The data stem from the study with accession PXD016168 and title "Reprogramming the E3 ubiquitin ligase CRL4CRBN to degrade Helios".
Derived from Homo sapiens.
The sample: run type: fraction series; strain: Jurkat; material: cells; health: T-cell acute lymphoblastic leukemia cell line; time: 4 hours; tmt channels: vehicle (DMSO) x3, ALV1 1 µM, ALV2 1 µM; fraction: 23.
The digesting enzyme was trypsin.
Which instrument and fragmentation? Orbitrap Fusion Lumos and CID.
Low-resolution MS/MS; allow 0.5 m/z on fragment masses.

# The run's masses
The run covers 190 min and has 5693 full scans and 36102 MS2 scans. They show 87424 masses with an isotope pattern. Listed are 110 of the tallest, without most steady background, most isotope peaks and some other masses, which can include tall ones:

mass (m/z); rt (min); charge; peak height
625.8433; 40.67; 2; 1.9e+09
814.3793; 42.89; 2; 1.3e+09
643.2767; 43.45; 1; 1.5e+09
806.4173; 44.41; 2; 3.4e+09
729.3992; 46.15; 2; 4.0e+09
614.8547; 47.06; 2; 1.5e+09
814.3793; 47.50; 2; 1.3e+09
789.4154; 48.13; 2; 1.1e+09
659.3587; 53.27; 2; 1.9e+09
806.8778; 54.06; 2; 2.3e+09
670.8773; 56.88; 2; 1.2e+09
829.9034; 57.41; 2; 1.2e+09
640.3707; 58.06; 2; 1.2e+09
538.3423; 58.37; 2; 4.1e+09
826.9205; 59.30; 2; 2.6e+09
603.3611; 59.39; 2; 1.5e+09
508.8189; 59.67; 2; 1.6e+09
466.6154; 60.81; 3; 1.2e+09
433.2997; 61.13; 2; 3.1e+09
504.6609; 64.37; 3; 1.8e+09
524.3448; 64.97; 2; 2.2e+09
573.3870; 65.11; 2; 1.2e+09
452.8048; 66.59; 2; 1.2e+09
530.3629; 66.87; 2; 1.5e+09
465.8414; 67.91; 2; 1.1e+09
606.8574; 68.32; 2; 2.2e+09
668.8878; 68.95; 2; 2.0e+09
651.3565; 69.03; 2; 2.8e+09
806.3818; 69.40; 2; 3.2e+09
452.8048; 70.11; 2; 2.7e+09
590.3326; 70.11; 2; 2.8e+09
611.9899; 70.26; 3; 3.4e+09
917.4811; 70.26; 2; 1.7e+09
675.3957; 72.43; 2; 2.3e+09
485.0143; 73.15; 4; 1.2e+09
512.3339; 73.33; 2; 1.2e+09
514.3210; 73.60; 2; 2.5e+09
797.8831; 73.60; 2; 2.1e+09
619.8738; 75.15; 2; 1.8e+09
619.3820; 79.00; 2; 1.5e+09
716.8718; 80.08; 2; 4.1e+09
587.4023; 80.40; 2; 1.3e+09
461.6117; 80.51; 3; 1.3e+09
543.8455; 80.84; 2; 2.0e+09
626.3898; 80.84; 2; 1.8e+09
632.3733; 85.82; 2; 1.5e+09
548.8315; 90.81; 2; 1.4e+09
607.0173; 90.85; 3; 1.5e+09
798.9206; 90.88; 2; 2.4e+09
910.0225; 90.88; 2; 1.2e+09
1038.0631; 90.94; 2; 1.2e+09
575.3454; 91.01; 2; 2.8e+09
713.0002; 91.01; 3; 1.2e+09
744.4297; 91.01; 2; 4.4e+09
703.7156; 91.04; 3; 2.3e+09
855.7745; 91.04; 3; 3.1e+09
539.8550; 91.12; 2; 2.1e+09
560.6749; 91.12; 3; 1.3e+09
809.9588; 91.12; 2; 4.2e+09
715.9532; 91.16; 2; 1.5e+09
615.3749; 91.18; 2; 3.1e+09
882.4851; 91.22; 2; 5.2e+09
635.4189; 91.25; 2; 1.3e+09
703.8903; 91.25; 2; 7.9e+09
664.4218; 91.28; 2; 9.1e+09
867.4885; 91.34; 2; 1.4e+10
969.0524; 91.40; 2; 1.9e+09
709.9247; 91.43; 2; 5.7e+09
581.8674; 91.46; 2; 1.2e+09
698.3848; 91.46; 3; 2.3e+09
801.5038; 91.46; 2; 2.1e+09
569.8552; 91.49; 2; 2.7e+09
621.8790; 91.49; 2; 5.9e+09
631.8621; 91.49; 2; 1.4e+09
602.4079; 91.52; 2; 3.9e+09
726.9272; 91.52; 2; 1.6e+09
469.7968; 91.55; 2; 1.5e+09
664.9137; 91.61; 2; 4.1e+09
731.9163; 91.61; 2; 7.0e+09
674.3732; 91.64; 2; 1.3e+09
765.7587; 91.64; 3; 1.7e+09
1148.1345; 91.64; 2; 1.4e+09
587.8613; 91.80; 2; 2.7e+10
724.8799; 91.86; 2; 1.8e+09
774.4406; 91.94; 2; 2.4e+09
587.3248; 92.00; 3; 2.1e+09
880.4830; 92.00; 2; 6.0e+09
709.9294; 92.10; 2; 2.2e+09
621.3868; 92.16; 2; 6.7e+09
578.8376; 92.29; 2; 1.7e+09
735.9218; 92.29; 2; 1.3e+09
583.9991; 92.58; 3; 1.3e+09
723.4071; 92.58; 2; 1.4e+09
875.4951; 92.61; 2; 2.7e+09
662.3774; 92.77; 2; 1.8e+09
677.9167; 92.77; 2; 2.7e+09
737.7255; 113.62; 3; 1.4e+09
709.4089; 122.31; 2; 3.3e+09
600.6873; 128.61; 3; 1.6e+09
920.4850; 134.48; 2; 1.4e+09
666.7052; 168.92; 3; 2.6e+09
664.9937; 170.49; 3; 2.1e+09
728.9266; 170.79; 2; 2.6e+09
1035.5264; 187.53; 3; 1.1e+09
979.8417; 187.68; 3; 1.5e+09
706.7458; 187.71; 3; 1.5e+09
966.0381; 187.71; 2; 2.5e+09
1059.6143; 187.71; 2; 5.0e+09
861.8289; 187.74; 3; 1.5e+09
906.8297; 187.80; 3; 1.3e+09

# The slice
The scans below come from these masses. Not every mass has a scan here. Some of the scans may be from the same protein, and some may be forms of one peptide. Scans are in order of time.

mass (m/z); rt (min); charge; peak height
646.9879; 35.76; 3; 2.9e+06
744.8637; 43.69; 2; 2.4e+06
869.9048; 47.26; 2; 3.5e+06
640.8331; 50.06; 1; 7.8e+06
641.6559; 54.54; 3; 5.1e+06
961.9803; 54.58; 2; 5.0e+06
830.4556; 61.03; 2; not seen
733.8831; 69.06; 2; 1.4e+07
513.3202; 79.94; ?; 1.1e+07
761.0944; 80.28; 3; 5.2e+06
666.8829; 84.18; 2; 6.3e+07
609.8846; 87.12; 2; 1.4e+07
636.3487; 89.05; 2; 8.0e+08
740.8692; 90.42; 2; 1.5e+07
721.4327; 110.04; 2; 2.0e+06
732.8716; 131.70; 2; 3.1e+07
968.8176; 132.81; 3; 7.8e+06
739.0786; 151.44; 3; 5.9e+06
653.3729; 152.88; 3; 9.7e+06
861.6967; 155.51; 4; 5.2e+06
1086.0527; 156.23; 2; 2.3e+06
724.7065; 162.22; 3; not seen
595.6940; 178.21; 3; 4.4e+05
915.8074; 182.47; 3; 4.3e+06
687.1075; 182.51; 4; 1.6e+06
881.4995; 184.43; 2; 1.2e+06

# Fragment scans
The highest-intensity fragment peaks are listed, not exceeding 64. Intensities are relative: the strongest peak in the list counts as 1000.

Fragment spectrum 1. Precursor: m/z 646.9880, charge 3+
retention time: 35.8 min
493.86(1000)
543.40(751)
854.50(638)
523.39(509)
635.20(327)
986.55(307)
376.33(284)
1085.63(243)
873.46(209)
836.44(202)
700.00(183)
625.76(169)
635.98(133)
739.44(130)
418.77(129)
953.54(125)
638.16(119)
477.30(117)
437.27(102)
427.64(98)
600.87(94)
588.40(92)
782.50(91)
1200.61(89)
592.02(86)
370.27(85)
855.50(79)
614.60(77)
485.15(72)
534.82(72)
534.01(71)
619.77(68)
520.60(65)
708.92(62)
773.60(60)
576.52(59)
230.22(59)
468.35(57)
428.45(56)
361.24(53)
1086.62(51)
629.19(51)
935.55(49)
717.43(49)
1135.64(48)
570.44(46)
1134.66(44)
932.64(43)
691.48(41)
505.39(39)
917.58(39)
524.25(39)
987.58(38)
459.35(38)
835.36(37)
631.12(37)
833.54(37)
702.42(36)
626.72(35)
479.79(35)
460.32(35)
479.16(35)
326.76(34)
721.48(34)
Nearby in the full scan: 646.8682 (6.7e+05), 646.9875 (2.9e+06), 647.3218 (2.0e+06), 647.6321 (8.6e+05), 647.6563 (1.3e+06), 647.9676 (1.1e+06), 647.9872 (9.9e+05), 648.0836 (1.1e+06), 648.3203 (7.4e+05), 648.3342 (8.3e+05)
Putative IDs:
- [+229.1629]-ENDNGNLVDSEM[+15.9949]K[+229.1629]	near certain, 99%
From: M-phase inducer phosphatase 3 (CDC25C, P30307)
Peak labels: 376.33 y1; 523.39 y2; 326.76 y3^2; 739.44 y4; 370.27 y4^2; 854.50 y5; 953.54 y6; 477.30 y6^2; 534.01 y7^2; 588.40 b3; 702.42 b4; 873.46 b6; 437.27 b6^2; 986.55 b7; 493.86 b7^2; 1085.63 b8; 543.40 b8^2; 1200.61 b9; 600.87 b9^2; 708.92 b11^2; 505.39 y2-18; 721.48 y4-18; 836.44 y5-18; 935.55 y6-18; 468.35 y6-18^2; 570.44 b3-18; 592.02 b9-18^2; 700.00 b11-18^2; 524.25 y2 isotope; 987.58 b7 isotope; 1086.62 b8 isotope

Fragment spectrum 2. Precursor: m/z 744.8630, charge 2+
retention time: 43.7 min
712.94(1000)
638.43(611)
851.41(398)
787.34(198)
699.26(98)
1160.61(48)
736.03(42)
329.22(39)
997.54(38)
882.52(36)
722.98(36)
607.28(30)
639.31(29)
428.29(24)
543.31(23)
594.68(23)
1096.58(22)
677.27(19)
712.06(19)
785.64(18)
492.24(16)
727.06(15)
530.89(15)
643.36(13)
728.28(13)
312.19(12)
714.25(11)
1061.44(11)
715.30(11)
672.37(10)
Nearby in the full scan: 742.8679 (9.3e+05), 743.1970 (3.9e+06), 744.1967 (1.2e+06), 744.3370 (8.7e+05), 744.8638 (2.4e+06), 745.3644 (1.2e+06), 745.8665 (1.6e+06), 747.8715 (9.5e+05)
Putative IDs:
- [+229.1629]-M[+15.9949]DDEDPLVPGR	near certain, 99%
From: Non-receptor tyrosine-protein kinase TYK2 (TYK2, P29597)
Peak labels: 329.22 y3; 428.29 y4; 638.43 y6; 882.52 y8; 997.54 y9; 492.24 b2; 607.28 b3; 851.41 b5; 1160.61 b8; 736.03 p-18^2; 639.31 y6 isotope

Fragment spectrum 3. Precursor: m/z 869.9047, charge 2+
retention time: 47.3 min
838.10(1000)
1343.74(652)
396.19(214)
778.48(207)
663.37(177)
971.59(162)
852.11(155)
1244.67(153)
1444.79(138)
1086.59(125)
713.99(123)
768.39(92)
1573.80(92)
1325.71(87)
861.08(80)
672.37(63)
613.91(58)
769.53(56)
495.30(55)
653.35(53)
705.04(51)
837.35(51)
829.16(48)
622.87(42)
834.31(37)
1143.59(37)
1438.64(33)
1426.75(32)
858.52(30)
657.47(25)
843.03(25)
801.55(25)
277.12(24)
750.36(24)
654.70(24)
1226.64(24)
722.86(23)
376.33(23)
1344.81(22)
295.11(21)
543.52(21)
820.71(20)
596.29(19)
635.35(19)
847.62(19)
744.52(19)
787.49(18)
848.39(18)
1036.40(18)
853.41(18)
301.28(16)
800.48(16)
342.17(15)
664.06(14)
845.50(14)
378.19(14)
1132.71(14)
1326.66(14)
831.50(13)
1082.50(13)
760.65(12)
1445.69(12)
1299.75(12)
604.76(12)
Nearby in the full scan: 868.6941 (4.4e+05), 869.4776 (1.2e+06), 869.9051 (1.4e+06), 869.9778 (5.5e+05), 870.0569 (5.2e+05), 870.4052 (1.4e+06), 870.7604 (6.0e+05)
Putative IDs:
- [+229.1629]-AGPSDSNLDGTVTEM[+15.9949]	near certain, 99%
From: E3 ubiquitin-protein ligase RNF213 (RNF213, Q63HN8)
Peak labels: 295.11 y2; 396.19 y3; 495.30 y4; 596.29 y5; 653.35 y6; 768.39 y7; 1438.64 y14; 301.28 b1; 657.47 b5; 858.52 b7; 971.59 b8; 1086.59 b9; 1143.59 b10; 1244.67 b11; 1343.74 b12; 1444.79 b13; 1573.80 b14; 277.12 y2-18; 750.36 y7-18; 1226.64 b11-18; 1325.71 b12-18; 1426.75 b13-18; 861.08 p-18^2; 769.53 y7 isotope; 1344.81 b12 isotope; 1445.69 b13 isotope

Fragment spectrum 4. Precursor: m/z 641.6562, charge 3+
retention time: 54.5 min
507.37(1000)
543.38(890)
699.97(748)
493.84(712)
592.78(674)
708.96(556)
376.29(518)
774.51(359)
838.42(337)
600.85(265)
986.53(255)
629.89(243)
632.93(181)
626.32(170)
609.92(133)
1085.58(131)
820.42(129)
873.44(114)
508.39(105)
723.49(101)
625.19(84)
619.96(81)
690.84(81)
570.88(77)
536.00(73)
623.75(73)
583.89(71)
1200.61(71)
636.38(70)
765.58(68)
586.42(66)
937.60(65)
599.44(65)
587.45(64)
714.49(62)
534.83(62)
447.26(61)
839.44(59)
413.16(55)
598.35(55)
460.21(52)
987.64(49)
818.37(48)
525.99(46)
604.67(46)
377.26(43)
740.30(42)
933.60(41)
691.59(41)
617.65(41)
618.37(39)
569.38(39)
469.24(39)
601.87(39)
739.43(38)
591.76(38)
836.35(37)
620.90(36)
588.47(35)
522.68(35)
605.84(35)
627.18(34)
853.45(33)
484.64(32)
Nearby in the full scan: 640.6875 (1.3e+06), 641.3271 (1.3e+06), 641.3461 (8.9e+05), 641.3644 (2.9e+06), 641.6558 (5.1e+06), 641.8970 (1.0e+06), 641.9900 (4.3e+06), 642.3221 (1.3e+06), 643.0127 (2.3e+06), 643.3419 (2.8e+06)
Against scan 1, this peptide measures about 16.00 Da lighter. Recurring here: that scan's b7, b7^2, b8, b8^2, b9, b9^2, b11^2 and y1. Moved by the same mass, divided by the ion's charge: that scan's y2 to 507.37, y4 to 723.49, y5 to 838.42, y6 to 937.60, y6^2 to 469.24.
Putative IDs:
- [+229.1629]-ENDNGNLVDSEMK[+229.1629]	near certain, 99%
From: M-phase inducer phosphatase 3 (CDC25C, P30307)
Peak labels: 376.29 y1; 507.37 y2; 636.38 y3; 723.49 y4; 838.42 y5; 937.60 y6; 469.24 y6^2; 525.99 y7^2; 873.44 b6; 986.53 b7; 493.84 b7^2; 1085.58 b8; 543.38 b8^2; 1200.61 b9; 600.85 b9^2; 708.96 b11^2; 774.51 b12^2; 618.37 y3-18; 820.42 y5-18; 699.97 b11-18^2; 377.26 y1 isotope; 508.39 y2 isotope; 839.44 y5 isotope; 987.64 b7 isotope

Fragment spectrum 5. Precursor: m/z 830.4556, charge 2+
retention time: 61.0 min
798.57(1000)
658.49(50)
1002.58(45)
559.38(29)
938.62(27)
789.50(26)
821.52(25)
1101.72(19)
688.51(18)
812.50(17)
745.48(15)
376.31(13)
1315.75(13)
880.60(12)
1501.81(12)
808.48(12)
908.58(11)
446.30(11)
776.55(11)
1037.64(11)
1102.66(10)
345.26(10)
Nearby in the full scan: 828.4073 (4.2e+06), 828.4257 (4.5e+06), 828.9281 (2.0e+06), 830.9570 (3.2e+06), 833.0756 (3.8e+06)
Putative IDs:
- [+229.1629]-DTLVSYM[+15.9949]QTK[+229.1629]	very likely, 90%
From: E3 ubiquitin-protein ligase RNF213 (RNF213, Q63HN8)
Peak labels: 376.31 y1; 1002.58 y6; 345.26 b1; 446.30 b2; 559.38 b3; 658.49 b4; 745.48 b5; 908.58 b6; 821.52 p-18^2

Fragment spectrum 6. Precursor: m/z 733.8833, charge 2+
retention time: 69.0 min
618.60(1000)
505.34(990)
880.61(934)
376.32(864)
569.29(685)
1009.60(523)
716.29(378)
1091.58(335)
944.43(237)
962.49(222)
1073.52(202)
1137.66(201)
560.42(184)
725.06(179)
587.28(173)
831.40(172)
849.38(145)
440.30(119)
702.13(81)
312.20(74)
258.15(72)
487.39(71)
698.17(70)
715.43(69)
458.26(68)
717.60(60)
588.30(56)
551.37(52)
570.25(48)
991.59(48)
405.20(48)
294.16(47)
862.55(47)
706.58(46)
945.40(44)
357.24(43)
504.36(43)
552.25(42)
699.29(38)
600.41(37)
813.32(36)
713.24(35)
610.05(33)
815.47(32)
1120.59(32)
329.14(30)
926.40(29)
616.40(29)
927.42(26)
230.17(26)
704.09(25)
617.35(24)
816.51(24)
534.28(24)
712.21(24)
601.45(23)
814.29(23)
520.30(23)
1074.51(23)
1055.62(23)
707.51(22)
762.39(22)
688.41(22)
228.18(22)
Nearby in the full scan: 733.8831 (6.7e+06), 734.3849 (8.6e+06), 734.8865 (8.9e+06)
Putative IDs:
- ETVQEFDLEK[+229.1629]	near certain, 99%
From: E3 ubiquitin-protein ligase RNF213 (RNF213, Q63HN8)
Peak labels: 376.32 y1; 505.34 y2; 880.61 y5; 1009.60 y6; 1137.66 y7; 458.26 b4; 587.28 b5; 849.38 b7; 962.49 b8; 1091.58 b9; 487.39 y2-18; 600.41 y3-18; 715.43 y4-18; 862.55 y5-18; 991.59 y6-18; 1120.59 y7-17; 560.42 y7-18^2; 312.20 b3-18; 440.30 b4-18; 716.29 b6-18; 831.40 b7-18; 944.43 b8-18; 1073.52 b9-18; 569.29 b5-18 or y7^2; 618.60 y3 or y8^2; 725.06 p-18^2; 588.30 b5 isotope

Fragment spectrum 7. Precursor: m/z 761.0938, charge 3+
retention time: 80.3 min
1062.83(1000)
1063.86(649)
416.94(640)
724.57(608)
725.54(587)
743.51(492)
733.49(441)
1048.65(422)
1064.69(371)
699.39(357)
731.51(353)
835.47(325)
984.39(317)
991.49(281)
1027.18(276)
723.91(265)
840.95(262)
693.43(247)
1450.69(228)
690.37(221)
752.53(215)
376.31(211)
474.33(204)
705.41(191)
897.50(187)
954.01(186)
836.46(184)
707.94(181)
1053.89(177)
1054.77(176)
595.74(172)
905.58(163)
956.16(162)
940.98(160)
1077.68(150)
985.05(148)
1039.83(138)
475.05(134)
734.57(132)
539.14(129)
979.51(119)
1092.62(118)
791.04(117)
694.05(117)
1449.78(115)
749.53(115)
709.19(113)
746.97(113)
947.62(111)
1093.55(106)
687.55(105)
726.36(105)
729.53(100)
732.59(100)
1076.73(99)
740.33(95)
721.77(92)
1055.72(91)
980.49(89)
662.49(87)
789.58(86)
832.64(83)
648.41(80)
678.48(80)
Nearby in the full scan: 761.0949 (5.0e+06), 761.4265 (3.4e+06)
Putative IDs:
- [+229.1629]-AATSC[+57.0215]DSGIIEDVK[+229.1629]K[+229.1629]	near certain, 99%
From: Isoform 3 of Transmembrane protein 131-like (TMEM131L, A2VDJ0-3)
Peak labels: 376.31 y1; 733.49 y2; 832.64 y3; 416.94 y3^2; 947.62 y4; 474.33 y4^2; 1076.73 y5; 539.14 y5^2; 723.91 y9^2; 991.49 y14^2; 835.47 b6; 979.51 b8; 1092.62 b9; 1449.78 b12; 734.57 y2 isotope; 836.46 b6 isotope; 980.49 b8 isotope

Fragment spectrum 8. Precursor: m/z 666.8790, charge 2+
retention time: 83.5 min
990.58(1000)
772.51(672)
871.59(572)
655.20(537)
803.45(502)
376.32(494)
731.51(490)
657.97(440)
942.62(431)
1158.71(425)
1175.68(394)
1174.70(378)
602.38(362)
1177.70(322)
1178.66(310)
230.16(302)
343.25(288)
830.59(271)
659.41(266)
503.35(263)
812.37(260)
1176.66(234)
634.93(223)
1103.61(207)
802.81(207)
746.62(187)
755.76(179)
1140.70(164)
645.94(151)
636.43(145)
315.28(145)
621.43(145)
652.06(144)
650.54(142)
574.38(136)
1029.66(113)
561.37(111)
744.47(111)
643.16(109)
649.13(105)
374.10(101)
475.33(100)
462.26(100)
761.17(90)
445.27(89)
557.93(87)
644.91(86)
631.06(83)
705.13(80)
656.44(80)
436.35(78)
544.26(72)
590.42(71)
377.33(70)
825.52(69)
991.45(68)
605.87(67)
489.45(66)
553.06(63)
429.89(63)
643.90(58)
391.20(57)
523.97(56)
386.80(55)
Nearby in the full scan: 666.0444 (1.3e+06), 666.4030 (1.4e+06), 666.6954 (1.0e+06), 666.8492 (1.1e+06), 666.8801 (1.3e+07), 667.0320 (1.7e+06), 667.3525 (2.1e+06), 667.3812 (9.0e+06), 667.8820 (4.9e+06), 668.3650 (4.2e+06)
Putative IDs:
- [+229.1629]-LC[+57.0215]VGIVASER	near certain, 99%
From: E3 ubiquitin-protein ligase RNF213 (RNF213, Q63HN8)
Peak labels: 391.20 y3; 462.26 y4; 561.37 y5; 731.51 y7; 830.59 y8; 990.58 y9; 343.25 b1; 503.35 b2; 602.38 b3; 659.41 b4; 772.51 b5; 871.59 b6; 942.62 b7; 1029.66 b8; 1158.71 b9; 445.27 y4-17; 544.26 y5-17; 1140.70 b9-18; 315.28 a1; 475.33 a2; 574.38 a3; 657.97 p-18^2; 991.45 y9 isotope

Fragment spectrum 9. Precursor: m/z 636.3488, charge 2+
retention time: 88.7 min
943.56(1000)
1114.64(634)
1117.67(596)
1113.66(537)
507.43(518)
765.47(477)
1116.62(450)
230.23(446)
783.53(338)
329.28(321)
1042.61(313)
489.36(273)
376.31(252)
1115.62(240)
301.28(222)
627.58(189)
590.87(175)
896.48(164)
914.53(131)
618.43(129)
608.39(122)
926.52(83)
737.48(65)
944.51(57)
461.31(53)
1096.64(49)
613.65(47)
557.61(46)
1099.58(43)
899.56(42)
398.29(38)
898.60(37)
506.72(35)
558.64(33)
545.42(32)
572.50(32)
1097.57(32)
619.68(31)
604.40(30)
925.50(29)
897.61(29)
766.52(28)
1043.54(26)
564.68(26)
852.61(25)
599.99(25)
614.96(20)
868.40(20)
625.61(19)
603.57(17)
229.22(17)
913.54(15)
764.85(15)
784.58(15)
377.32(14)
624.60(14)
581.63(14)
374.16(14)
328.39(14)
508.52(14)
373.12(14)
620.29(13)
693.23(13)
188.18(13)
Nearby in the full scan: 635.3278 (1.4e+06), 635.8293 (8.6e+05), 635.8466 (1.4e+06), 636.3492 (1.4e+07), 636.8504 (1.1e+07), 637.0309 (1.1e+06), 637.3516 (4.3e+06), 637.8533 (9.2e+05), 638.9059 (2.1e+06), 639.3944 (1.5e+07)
Putative IDs: not identified

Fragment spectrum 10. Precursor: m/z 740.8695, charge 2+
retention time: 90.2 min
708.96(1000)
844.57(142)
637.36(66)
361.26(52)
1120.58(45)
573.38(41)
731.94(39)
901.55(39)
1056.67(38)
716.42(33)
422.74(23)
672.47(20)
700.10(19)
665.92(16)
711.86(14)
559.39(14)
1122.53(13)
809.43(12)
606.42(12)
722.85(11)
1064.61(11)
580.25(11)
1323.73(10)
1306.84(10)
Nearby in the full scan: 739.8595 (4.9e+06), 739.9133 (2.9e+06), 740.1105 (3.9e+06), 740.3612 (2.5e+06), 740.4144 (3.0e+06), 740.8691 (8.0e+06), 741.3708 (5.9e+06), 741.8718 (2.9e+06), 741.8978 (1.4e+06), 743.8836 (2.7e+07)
Putative IDs:
- [+229.1629]-ESLLGDM[+15.9949]EWR	near certain, 99%
From: E3 ubiquitin-protein ligase RNF213 (RNF213, Q63HN8)
Peak labels: 361.26 y2; 637.36 y4; 559.39 b3; 672.47 b4; 844.57 b6; 1120.58 b8; 731.94 p-18^2

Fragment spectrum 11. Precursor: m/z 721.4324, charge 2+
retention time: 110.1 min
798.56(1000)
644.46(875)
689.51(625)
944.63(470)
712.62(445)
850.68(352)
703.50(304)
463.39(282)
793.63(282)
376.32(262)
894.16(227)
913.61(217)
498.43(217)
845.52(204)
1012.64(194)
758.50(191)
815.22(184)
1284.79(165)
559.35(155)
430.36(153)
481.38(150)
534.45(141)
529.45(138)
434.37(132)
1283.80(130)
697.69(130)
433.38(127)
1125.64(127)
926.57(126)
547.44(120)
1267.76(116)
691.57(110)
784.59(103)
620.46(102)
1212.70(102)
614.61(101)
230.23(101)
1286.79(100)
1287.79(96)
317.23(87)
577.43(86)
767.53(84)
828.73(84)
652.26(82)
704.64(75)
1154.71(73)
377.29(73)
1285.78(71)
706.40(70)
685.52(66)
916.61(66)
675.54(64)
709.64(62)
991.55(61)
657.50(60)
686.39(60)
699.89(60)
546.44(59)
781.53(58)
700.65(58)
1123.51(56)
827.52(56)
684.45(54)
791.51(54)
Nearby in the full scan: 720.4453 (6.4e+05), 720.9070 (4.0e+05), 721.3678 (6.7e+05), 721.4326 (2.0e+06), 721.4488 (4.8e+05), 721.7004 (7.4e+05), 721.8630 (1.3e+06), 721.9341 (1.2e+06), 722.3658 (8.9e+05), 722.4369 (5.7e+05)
Putative IDs:
- [+229.1629]-SLVDNSVPLLR	near certain, 99%
From: E3 ubiquitin-protein ligase RNF213 (RNF213, Q63HN8)
Peak labels: 498.43 y4; 684.45 y6; 798.56 y7; 913.61 y8; 1012.64 y9; 1125.64 y10; 317.23 b1; 430.36 b2; 529.45 b3; 644.46 b4; 758.50 b5; 845.52 b6; 944.63 b7; 1154.71 b9; 1267.76 b10; 481.38 y4-17; 781.53 y7-17; 827.52 b6-18; 926.57 b7-18; 916.61 a7; 712.62 p-18^2

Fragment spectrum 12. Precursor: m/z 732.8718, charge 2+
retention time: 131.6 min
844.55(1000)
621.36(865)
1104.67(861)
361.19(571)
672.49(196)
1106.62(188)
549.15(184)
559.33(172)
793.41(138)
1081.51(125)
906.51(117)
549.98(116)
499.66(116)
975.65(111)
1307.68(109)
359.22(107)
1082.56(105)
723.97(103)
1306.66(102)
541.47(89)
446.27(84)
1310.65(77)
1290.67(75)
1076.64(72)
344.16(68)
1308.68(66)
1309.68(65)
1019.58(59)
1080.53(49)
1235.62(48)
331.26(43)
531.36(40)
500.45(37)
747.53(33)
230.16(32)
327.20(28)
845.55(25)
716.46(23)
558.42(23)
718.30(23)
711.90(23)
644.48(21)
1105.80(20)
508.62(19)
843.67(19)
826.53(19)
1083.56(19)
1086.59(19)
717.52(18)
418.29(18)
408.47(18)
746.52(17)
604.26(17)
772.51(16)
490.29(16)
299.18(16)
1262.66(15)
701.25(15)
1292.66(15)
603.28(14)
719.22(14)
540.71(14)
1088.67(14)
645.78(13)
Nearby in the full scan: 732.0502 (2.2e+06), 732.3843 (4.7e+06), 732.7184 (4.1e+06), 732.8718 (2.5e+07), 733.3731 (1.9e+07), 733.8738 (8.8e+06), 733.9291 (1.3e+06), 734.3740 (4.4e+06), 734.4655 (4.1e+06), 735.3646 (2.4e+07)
Against scan 10, the neutral mass is about 16.00 Da lighter. The peaks in common include scan 10's b3, b4, b6 and y2. Shifted by that mass: that scan's b8 to 1104.67, y4 to 621.36.
Putative IDs:
- [+229.1629]-ESLLGDMEWR	near certain, 99%
From: E3 ubiquitin-protein ligase RNF213 (RNF213, Q63HN8)
Peak labels: 361.19 y2; 490.29 y3; 621.36 y4; 793.41 y6; 906.51 y7; 1019.58 y8; 1106.62 y9; 359.22 b1; 446.27 b2; 559.33 b3; 672.49 b4; 844.55 b6; 975.65 b7; 1104.67 b8; 1290.67 b9; 344.16 y2-17; 718.30 y5-18; 541.47 b3-18; 826.53 b6-18; 1086.59 b8-18; 331.26 a1; 418.29 a2; 531.36 a3; 644.48 a4; 1076.64 a8; 723.97 p-18^2; 719.22 y5-18 isotope; 845.55 b6 isotope; 1105.80 b8 isotope

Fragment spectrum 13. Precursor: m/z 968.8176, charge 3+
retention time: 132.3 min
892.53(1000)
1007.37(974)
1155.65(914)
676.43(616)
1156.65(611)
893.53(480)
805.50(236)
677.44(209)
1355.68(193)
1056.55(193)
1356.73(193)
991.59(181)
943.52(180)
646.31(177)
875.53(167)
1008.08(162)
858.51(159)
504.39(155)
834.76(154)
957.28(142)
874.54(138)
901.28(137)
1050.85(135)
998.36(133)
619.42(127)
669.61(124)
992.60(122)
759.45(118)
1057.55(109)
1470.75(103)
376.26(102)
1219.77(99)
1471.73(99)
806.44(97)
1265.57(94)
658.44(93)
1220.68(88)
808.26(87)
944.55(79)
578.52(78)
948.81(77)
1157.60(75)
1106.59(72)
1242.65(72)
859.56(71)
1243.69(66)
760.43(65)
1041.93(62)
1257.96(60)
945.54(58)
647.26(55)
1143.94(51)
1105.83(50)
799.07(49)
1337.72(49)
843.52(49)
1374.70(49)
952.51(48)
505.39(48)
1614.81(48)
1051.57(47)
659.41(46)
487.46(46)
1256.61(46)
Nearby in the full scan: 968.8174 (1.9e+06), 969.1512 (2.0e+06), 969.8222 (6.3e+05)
Putative IDs:
- [+229.1629]-APDEDGELVSLDGSADLVSEGDQK[+229.1629]	near certain, 99%
From: Calmodulin-regulated spectrin-associated protein 1 (CAMSAP1, Q5T5Y3)
Peak labels: 376.26 y1; 504.39 y2; 619.42 y3; 676.43 y4; 805.50 y5; 892.53 y6; 991.59 y7; 1219.77 y9; 943.52 b7; 1056.55 b8; 1155.65 b9; 1242.65 b10; 1355.68 b11; 1470.75 b12; 1614.81 b14; 808.26 b14^2; 843.52 b15^2; 901.28 b16^2; 1007.37 b18^2; 1050.85 b19^2; 1265.57 b23^2; 658.44 y4-18; 874.54 y6-18; 1337.72 b11-18; 799.07 b14-18^2; 834.76 b15-18^2; 875.53 y15^2 or y6-17; 505.39 y2 isotope; 677.44 y4 isotope; 806.44 y5 isotope; 893.53 y6 isotope; 944.55 b7 isotope; 992.60 y7 isotope; 1057.55 b8 isotope; 1156.65 b9 isotope; 1220.68 y9 isotope; 1243.69 b10 isotope; 1356.73 b11 isotope; 1471.73 b12 isotope

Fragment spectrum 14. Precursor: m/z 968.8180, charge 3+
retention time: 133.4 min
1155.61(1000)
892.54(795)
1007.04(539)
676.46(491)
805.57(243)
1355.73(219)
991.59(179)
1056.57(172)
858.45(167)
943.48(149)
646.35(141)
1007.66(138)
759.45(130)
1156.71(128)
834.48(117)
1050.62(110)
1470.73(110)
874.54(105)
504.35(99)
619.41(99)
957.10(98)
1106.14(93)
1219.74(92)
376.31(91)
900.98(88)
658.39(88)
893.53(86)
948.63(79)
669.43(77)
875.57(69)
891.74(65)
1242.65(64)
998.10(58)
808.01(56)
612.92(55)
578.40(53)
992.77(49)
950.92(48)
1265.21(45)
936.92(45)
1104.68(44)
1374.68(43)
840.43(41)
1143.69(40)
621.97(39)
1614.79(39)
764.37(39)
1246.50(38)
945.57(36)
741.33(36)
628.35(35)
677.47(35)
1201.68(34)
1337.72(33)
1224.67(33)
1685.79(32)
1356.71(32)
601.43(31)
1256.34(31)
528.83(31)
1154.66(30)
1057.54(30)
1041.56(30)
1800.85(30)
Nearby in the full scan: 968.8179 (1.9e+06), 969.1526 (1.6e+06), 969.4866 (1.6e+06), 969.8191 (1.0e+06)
Same precursor as scan 13. Shared peaks include scan 13's y1, y2, y3, y4, y5, y6, y7 and y9.
Putative IDs:
- [+229.1629]-APDEDGELVSLDGSADLVSEGDQK[+229.1629]	near certain, 99%
From: Calmodulin-regulated spectrin-associated protein 1 (CAMSAP1, Q5T5Y3)
Peak labels: 376.31 y1; 504.35 y2; 619.41 y3; 676.46 y4; 805.57 y5; 892.54 y6; 991.59 y7; 1104.68 y8; 1219.74 y9; 943.48 b7; 1056.57 b8; 1155.61 b9; 1242.65 b10; 1355.73 b11; 1470.73 b12; 764.37 b13^2; 1614.79 b14; 808.01 b14^2; 1685.79 b15; 1800.85 b16; 900.98 b16^2; 1007.04 b18^2; 1050.62 b19^2; 1143.69 b21^2; 1265.21 b23^2; 601.43 y3-18; 658.39 y4-18; 874.54 y6-18; 1201.68 y9-18; 1224.67 b10-18; 1337.72 b11-18; 834.48 b15-18^2; 948.63 b17-18^2; 998.10 b18-18^2; 1041.56 b19-18^2; 1106.14 b20-18^2; 1256.34 b23-18^2; 677.47 y4 isotope; 893.53 y6 isotope; 992.77 y7 isotope; 1057.54 b8 isotope; 1156.71 b9 isotope; 1356.71 b11 isotope

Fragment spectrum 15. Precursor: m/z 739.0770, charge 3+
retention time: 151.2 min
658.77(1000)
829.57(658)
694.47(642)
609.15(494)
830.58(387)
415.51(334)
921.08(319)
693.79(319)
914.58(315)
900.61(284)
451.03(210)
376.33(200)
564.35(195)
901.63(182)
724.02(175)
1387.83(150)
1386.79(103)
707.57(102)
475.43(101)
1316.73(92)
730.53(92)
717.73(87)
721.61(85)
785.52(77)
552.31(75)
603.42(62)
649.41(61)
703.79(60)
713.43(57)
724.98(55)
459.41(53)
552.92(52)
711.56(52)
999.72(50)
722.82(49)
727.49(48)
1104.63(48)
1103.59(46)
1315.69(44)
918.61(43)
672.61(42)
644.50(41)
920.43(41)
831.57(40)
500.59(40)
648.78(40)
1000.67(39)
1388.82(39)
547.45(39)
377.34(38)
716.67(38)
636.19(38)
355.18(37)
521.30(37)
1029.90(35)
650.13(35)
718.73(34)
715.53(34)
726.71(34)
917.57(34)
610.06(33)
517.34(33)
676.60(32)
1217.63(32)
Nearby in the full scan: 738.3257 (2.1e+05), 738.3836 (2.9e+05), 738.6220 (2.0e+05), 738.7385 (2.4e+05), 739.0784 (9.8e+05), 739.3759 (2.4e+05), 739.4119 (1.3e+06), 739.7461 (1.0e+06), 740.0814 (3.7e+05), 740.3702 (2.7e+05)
Putative IDs:
- [+229.1629]-WTPVGM[+15.9949]ADLVAPEQVK[+229.1629]	near certain, 99%
From: Cyclin-G-associated kinase (GAK, O14976)
Peak labels: 376.33 y1; 475.43 y2; 603.42 y3; 829.57 y5; 415.51 y5^2; 900.61 y6; 451.03 y6^2; 999.72 y7; 517.34 b2; 713.43 b4; 917.57 b6; 1103.59 b8; 552.31 b8^2; 609.15 b9^2; 1315.69 b10; 658.77 b10^2; 1386.79 b11; 693.79 b11^2; 715.53 y4-17; 377.34 y1 isotope; 830.58 y5 isotope; 901.63 y6 isotope; 1000.67 y7 isotope

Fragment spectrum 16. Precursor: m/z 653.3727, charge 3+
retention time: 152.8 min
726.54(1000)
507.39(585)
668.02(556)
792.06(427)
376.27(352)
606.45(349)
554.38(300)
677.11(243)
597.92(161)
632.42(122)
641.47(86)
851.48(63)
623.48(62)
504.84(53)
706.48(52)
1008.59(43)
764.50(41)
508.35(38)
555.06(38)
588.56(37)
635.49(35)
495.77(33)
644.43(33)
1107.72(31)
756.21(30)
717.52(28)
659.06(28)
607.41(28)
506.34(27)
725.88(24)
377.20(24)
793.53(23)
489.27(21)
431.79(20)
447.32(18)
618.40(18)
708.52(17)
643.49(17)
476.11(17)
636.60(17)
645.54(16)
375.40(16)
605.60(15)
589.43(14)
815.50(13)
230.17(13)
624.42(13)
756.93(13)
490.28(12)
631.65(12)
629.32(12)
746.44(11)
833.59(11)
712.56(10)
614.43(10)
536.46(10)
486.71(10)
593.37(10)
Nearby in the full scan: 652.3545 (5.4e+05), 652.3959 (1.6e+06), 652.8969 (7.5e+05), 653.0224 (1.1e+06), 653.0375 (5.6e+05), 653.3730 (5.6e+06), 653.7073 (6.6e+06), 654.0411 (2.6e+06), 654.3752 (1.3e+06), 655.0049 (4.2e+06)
Putative IDs:
- [+229.1629]-LYSISSQVSSAVMK[+229.1629]	near certain, 99%
From: Pro-interleukin-16 (IL16, Q14005)
Peak labels: 376.27 y1; 507.39 y2; 606.45 y3; 764.50 y5; 851.48 y6; 506.34 b2; 706.48 b4; 793.53 b5; 1008.59 b7; 504.84 b7^2; 1107.72 b8; 554.38 b8^2; 597.92 b9^2; 641.47 b10^2; 677.11 b11^2; 726.54 b12^2; 792.06 b13^2; 495.77 b7-18^2; 632.42 b10-18^2; 668.02 b11-18^2; 717.52 b12-18^2; 377.20 y1 isotope; 508.35 y2 isotope; 607.41 y3 isotope

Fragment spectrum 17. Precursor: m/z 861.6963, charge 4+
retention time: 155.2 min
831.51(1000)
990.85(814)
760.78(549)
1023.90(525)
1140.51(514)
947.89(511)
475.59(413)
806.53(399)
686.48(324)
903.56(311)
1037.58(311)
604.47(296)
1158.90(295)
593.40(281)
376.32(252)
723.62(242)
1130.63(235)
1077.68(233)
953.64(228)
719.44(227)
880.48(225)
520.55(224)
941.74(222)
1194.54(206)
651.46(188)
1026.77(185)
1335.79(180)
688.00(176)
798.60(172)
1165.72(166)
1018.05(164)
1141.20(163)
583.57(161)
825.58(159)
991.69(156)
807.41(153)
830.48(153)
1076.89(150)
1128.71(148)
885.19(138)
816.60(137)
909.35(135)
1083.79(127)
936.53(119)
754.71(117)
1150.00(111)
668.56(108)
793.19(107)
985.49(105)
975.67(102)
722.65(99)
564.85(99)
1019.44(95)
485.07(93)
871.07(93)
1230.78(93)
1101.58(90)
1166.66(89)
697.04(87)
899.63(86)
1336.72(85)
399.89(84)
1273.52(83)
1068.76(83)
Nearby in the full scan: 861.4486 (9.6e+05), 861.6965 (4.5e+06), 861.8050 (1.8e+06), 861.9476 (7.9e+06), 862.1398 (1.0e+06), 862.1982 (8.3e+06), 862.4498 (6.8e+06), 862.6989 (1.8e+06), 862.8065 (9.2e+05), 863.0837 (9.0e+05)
Putative IDs:
- [+229.1629]-PGGPLFTSAAYTAVLHHSQNPDFSDEVK[+229.1629]	near certain, 99%
From: Dedicator of cytokinesis protein 10 (DOCK10, Q96BY6)
Peak labels: 376.32 y1; 475.59 y2; 604.47 y3; 719.44 y4; 806.53 y5; 953.64 y6; 1165.72 y8; 583.57 y8^2; 816.60 y12^2; 885.19 y13^2; 941.74 y14^2; 1026.77 y16^2; 1158.90 y18^2; 1273.52 y21^2; 651.46 b5; 798.60 b6; 899.63 b7; 1128.71 b10; 975.67 b17^2; 1019.44 b18^2; 1140.51 b20^2; 760.78 b20^3; 831.51 b22^3; 947.89 b25^3; 1023.90 b27^3; 936.53 y6-17; 990.85 b26^3 or y15^2; 807.41 y5 isotope; 1166.66 y8 isotope

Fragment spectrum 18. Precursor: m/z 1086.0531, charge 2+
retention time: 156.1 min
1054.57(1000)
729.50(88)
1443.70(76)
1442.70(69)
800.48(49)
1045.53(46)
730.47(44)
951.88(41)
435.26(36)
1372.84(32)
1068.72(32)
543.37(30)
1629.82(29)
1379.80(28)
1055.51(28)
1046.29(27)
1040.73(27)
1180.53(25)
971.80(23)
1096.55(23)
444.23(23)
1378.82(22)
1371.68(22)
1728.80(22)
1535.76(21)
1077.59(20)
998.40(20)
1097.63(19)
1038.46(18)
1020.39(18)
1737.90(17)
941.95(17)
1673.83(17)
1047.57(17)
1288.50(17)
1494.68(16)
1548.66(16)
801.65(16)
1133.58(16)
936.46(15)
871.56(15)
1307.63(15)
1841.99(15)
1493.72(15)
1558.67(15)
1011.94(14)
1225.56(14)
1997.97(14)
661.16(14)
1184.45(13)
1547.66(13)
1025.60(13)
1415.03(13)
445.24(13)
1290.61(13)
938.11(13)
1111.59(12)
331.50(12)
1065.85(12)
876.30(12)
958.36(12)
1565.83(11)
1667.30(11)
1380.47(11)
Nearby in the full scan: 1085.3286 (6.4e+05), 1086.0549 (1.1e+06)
Putative IDs:
- [+229.1629]-TIVADAM[+15.9949]QGPAAYSDLFR	very likely, 90%
From: E3 ubiquitin-protein ligase RNF213 (RNF213, Q63HN8)
Peak labels: 435.26 y3; 1096.55 y10; 1442.70 y13; 444.23 b2; 543.37 b3; 729.50 b5; 730.47 b5 isotope; 1097.63 y10 isotope; 1443.70 y13 isotope

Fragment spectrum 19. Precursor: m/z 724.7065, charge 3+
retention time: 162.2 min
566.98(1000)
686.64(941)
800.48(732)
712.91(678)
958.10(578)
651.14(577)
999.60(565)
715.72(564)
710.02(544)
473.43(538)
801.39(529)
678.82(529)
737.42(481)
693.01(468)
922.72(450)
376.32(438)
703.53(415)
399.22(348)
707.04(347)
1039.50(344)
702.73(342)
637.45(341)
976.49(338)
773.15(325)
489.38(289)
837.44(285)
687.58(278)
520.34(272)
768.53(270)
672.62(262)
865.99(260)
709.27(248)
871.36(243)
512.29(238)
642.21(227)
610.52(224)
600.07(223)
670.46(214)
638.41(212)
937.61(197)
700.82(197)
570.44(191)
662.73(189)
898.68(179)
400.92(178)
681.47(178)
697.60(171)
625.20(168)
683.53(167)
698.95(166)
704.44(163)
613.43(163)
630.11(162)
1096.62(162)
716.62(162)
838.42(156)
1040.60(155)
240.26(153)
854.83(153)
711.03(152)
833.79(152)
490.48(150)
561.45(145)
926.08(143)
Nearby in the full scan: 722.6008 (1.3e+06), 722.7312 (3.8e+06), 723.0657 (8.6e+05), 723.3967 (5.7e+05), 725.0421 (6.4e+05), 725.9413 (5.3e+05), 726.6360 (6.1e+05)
Putative IDs:
- [+229.1629]-TIVADAM[+15.9949]QGPAAYSDLFR selected as M+1	toss-up, 55%
From: E3 ubiquitin-protein ligase RNF213 (RNF213, Q63HN8), if the peptide is right
Peak labels: 637.45 y5; 871.36 y7; 1039.50 y9; 520.34 y9^2; 1096.62 y10; 566.98 b9^2; 651.14 b11^2; 400.92 y6^2 or b6^2; 686.64 b12^2 or y12^2; 800.48 y6 or b6; 1040.60 y9 isotope

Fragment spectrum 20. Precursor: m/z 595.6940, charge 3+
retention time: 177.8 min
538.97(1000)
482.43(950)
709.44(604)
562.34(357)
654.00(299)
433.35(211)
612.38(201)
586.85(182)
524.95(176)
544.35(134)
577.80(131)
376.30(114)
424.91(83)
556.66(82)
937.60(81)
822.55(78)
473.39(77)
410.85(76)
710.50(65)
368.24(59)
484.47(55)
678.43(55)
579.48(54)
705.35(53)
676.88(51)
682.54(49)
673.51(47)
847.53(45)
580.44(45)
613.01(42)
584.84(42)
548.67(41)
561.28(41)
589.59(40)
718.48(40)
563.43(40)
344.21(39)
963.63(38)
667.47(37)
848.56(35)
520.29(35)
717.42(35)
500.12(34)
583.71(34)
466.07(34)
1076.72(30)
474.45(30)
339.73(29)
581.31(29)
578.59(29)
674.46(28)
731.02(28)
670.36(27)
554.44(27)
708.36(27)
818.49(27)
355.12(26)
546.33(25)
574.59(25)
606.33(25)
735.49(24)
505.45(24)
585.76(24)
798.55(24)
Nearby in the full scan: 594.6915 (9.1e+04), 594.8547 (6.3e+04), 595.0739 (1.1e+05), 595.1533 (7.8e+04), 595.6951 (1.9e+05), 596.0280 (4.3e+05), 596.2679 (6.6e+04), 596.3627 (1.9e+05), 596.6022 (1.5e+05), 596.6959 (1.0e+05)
Putative IDs:
- [+229.1629]-VHLVGIDIFT[+27.9949]GK[+229.1629]	very likely, 90%
From: Eukaryotic translation initiation factor 5A-1 (EIF5A, P63241) (or a close relative)
Peak labels: 376.30 y1; 433.35 y2; 562.34 y3; 709.44 y4; 822.55 y5; 937.60 y6; 554.44 y8^2; 579.48 b3; 678.43 b4; 735.49 b5; 424.91 b6^2; 963.63 b7; 482.43 b7^2; 1076.72 b8; 538.97 b8^2; 612.38 b9^2; 544.35 y3-18; 563.43 y3 isotope; 710.50 y4 isotope

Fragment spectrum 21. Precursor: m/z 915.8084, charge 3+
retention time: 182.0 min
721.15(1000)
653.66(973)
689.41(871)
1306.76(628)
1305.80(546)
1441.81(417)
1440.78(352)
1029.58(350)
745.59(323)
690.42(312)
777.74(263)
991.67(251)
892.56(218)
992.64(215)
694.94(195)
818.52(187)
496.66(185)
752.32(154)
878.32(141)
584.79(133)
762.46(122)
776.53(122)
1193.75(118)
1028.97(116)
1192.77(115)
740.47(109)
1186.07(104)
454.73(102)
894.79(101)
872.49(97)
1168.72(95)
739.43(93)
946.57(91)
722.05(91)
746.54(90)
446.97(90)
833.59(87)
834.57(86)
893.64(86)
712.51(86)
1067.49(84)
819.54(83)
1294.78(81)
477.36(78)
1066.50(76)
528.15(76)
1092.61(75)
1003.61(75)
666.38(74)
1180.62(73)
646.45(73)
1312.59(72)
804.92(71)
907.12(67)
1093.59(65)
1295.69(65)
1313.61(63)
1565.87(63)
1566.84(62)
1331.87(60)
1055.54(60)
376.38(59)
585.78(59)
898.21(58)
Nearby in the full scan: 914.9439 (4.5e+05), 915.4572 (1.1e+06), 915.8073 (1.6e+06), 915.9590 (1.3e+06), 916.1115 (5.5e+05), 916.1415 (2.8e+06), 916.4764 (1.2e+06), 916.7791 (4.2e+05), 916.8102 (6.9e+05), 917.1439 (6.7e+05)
Putative IDs:
- [+229.1629]-DSITVFVSNLPYSM[+15.9949]QEPDTK[+229.1629]	near certain, 99%
From: Spliceosome associated factor 3, U4/U6 recycling protein (SART3, Q15020)
Peak labels: 376.38 y1; 477.36 y2; 689.41 y4; 818.52 y5; 946.57 y6; 1180.62 y8; 1440.78 y10; 721.15 y10^2; 777.74 y11^2; 878.32 y13^2; 646.45 b4; 745.59 b5; 892.56 b6; 446.97 b6^2; 991.67 b7; 1192.77 b9; 1305.80 b10; 653.66 b10^2; 1565.87 b12; 1028.97 b16^2; 1186.07 b19^2; 690.42 y4 isotope; 746.54 b5 isotope; 819.54 y5 isotope; 893.64 b6 isotope; 1566.84 b12 isotope

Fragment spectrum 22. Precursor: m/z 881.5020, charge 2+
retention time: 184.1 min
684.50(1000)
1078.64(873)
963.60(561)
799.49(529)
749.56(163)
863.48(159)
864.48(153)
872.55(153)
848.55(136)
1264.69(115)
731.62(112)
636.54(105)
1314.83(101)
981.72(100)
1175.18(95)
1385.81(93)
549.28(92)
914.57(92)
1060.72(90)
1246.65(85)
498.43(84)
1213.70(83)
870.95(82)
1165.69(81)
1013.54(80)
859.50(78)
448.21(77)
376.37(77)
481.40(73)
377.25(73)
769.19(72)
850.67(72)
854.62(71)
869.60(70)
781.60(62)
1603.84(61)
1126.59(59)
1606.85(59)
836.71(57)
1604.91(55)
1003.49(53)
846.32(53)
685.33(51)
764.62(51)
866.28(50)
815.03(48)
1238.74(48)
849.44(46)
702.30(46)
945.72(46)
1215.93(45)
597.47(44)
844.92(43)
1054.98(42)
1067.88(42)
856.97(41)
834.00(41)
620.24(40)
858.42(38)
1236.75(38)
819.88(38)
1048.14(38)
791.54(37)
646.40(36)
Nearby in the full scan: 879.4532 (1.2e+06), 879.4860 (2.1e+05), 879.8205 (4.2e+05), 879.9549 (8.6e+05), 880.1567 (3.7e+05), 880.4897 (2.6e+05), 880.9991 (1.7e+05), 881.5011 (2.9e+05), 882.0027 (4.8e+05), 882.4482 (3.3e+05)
Against scan 11, this peptide measures about 320.14 Da heavier. Shared peaks include that scan's y4 and y6. Shifted by that mass: scan 11's b5 to 1078.64 (b8 here), b6 to 1165.69 (b9 here), b7 to 1264.69 (b10 here).
Putative IDs:
- [+229.1629]-FATSLVDN[+0.9840]SVPLLR	near certain, 99%
From: E3 ubiquitin-protein ligase RNF213 (RNF213, Q63HN8)
Peak labels: 498.43 y4; 597.47 y5; 684.50 y6; 799.49 y7; 914.57 y8; 1013.54 y9; 1126.59 y10; 1213.70 y11; 1314.83 y12; 1385.81 y13; 377.25 b1; 448.21 b2; 549.28 b3; 636.54 b4; 749.56 b5; 848.55 b6; 963.60 b7; 1078.64 b8; 1165.69 b9; 1264.69 b10; 481.40 y4-17; 781.60 y7-18; 731.62 b5-18; 945.72 b7-18; 1060.72 b8-18; 1246.65 b10-18; 1236.75 a10; 872.55 p-18^2; 685.33 y6 isotope; 849.44 b6 isotope

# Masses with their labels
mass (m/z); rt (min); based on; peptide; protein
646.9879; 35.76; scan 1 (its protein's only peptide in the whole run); [+229.1629]-ENDNGNLVDSEM[+15.9949]K[+229.1629]; CDC25C (rests on one peptide)
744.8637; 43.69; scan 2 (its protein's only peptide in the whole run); [+229.1629]-M[+15.9949]DDEDPLVPGR; TYK2 (rests on one peptide)
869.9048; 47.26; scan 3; [+229.1629]-AGPSDSNLDGTVTEM[+15.9949]; RNF213
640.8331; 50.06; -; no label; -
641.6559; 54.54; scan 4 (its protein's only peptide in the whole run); [+229.1629]-ENDNGNLVDSEMK[+229.1629]; CDC25C (rests on one peptide)
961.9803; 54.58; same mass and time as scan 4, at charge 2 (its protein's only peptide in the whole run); [+229.1629]-ENDNGNLVDSEMK[+229.1629]; CDC25C (rests on one peptide)
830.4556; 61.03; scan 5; [+229.1629]-DTLVSYM[+15.9949]QTK[+229.1629]; RNF213
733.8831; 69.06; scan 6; ETVQEFDLEK[+229.1629]; RNF213
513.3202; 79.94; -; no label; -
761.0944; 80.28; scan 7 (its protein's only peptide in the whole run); [+229.1629]-AATSC[+57.0215]DSGIIEDVK[+229.1629]K[+229.1629]; TMEM131L (rests on one peptide)
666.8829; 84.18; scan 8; [+229.1629]-LC[+57.0215]VGIVASER; RNF213
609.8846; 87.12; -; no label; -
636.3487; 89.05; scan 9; no label; -
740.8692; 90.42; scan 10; [+229.1629]-ESLLGDM[+15.9949]EWR; RNF213
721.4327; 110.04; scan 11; [+229.1629]-SLVDNSVPLLR; RNF213
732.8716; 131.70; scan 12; [+229.1629]-ESLLGDMEWR; RNF213
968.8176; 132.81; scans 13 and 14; [+229.1629]-APDEDGELVSLDGSADLVSEGDQK[+229.1629]; CAMSAP1
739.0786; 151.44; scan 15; [+229.1629]-WTPVGM[+15.9949]ADLVAPEQVK[+229.1629]; GAK
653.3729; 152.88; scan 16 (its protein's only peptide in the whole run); [+229.1629]-LYSISSQVSSAVMK[+229.1629]; IL16 (rests on one peptide)
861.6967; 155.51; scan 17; [+229.1629]-PGGPLFTSAAYTAVLHHSQNPDFSDEVK[+229.1629]; DOCK10
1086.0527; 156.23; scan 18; [+229.1629]-TIVADAM[+15.9949]QGPAAYSDLFR; RNF213
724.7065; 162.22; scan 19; [+229.1629]-TIVADAM[+15.9949]QGPAAYSDLFR selected as M+1 (uncertain); RNF213, if the peptide is right
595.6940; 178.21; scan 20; [+229.1629]-VHLVGIDIFT[+27.9949]GK[+229.1629]; EIF5A (or a close relative)
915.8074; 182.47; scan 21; [+229.1629]-DSITVFVSNLPYSM[+15.9949]QEPDTK[+229.1629]; SART3
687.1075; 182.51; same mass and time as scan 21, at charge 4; [+229.1629]-DSITVFVSNLPYSM[+15.9949]QEPDTK[+229.1629]; SART3
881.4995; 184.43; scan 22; [+229.1629]-FATSLVDN[+0.9840]SVPLLR; RNF213

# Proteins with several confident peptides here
- Scans 3, 5, 6, 8, 10, 11, 12, 18 and 22: 8 peptides of E3 ubiquitin-protein ligase RNF213 (RNF213, Q63HN8). These scans cover residues 955-964, 1984-1993, 2780-2797, 4418-4446, 4946-4955 and 5160-5169 of its 5207 residues. Scan 19 may belong here too.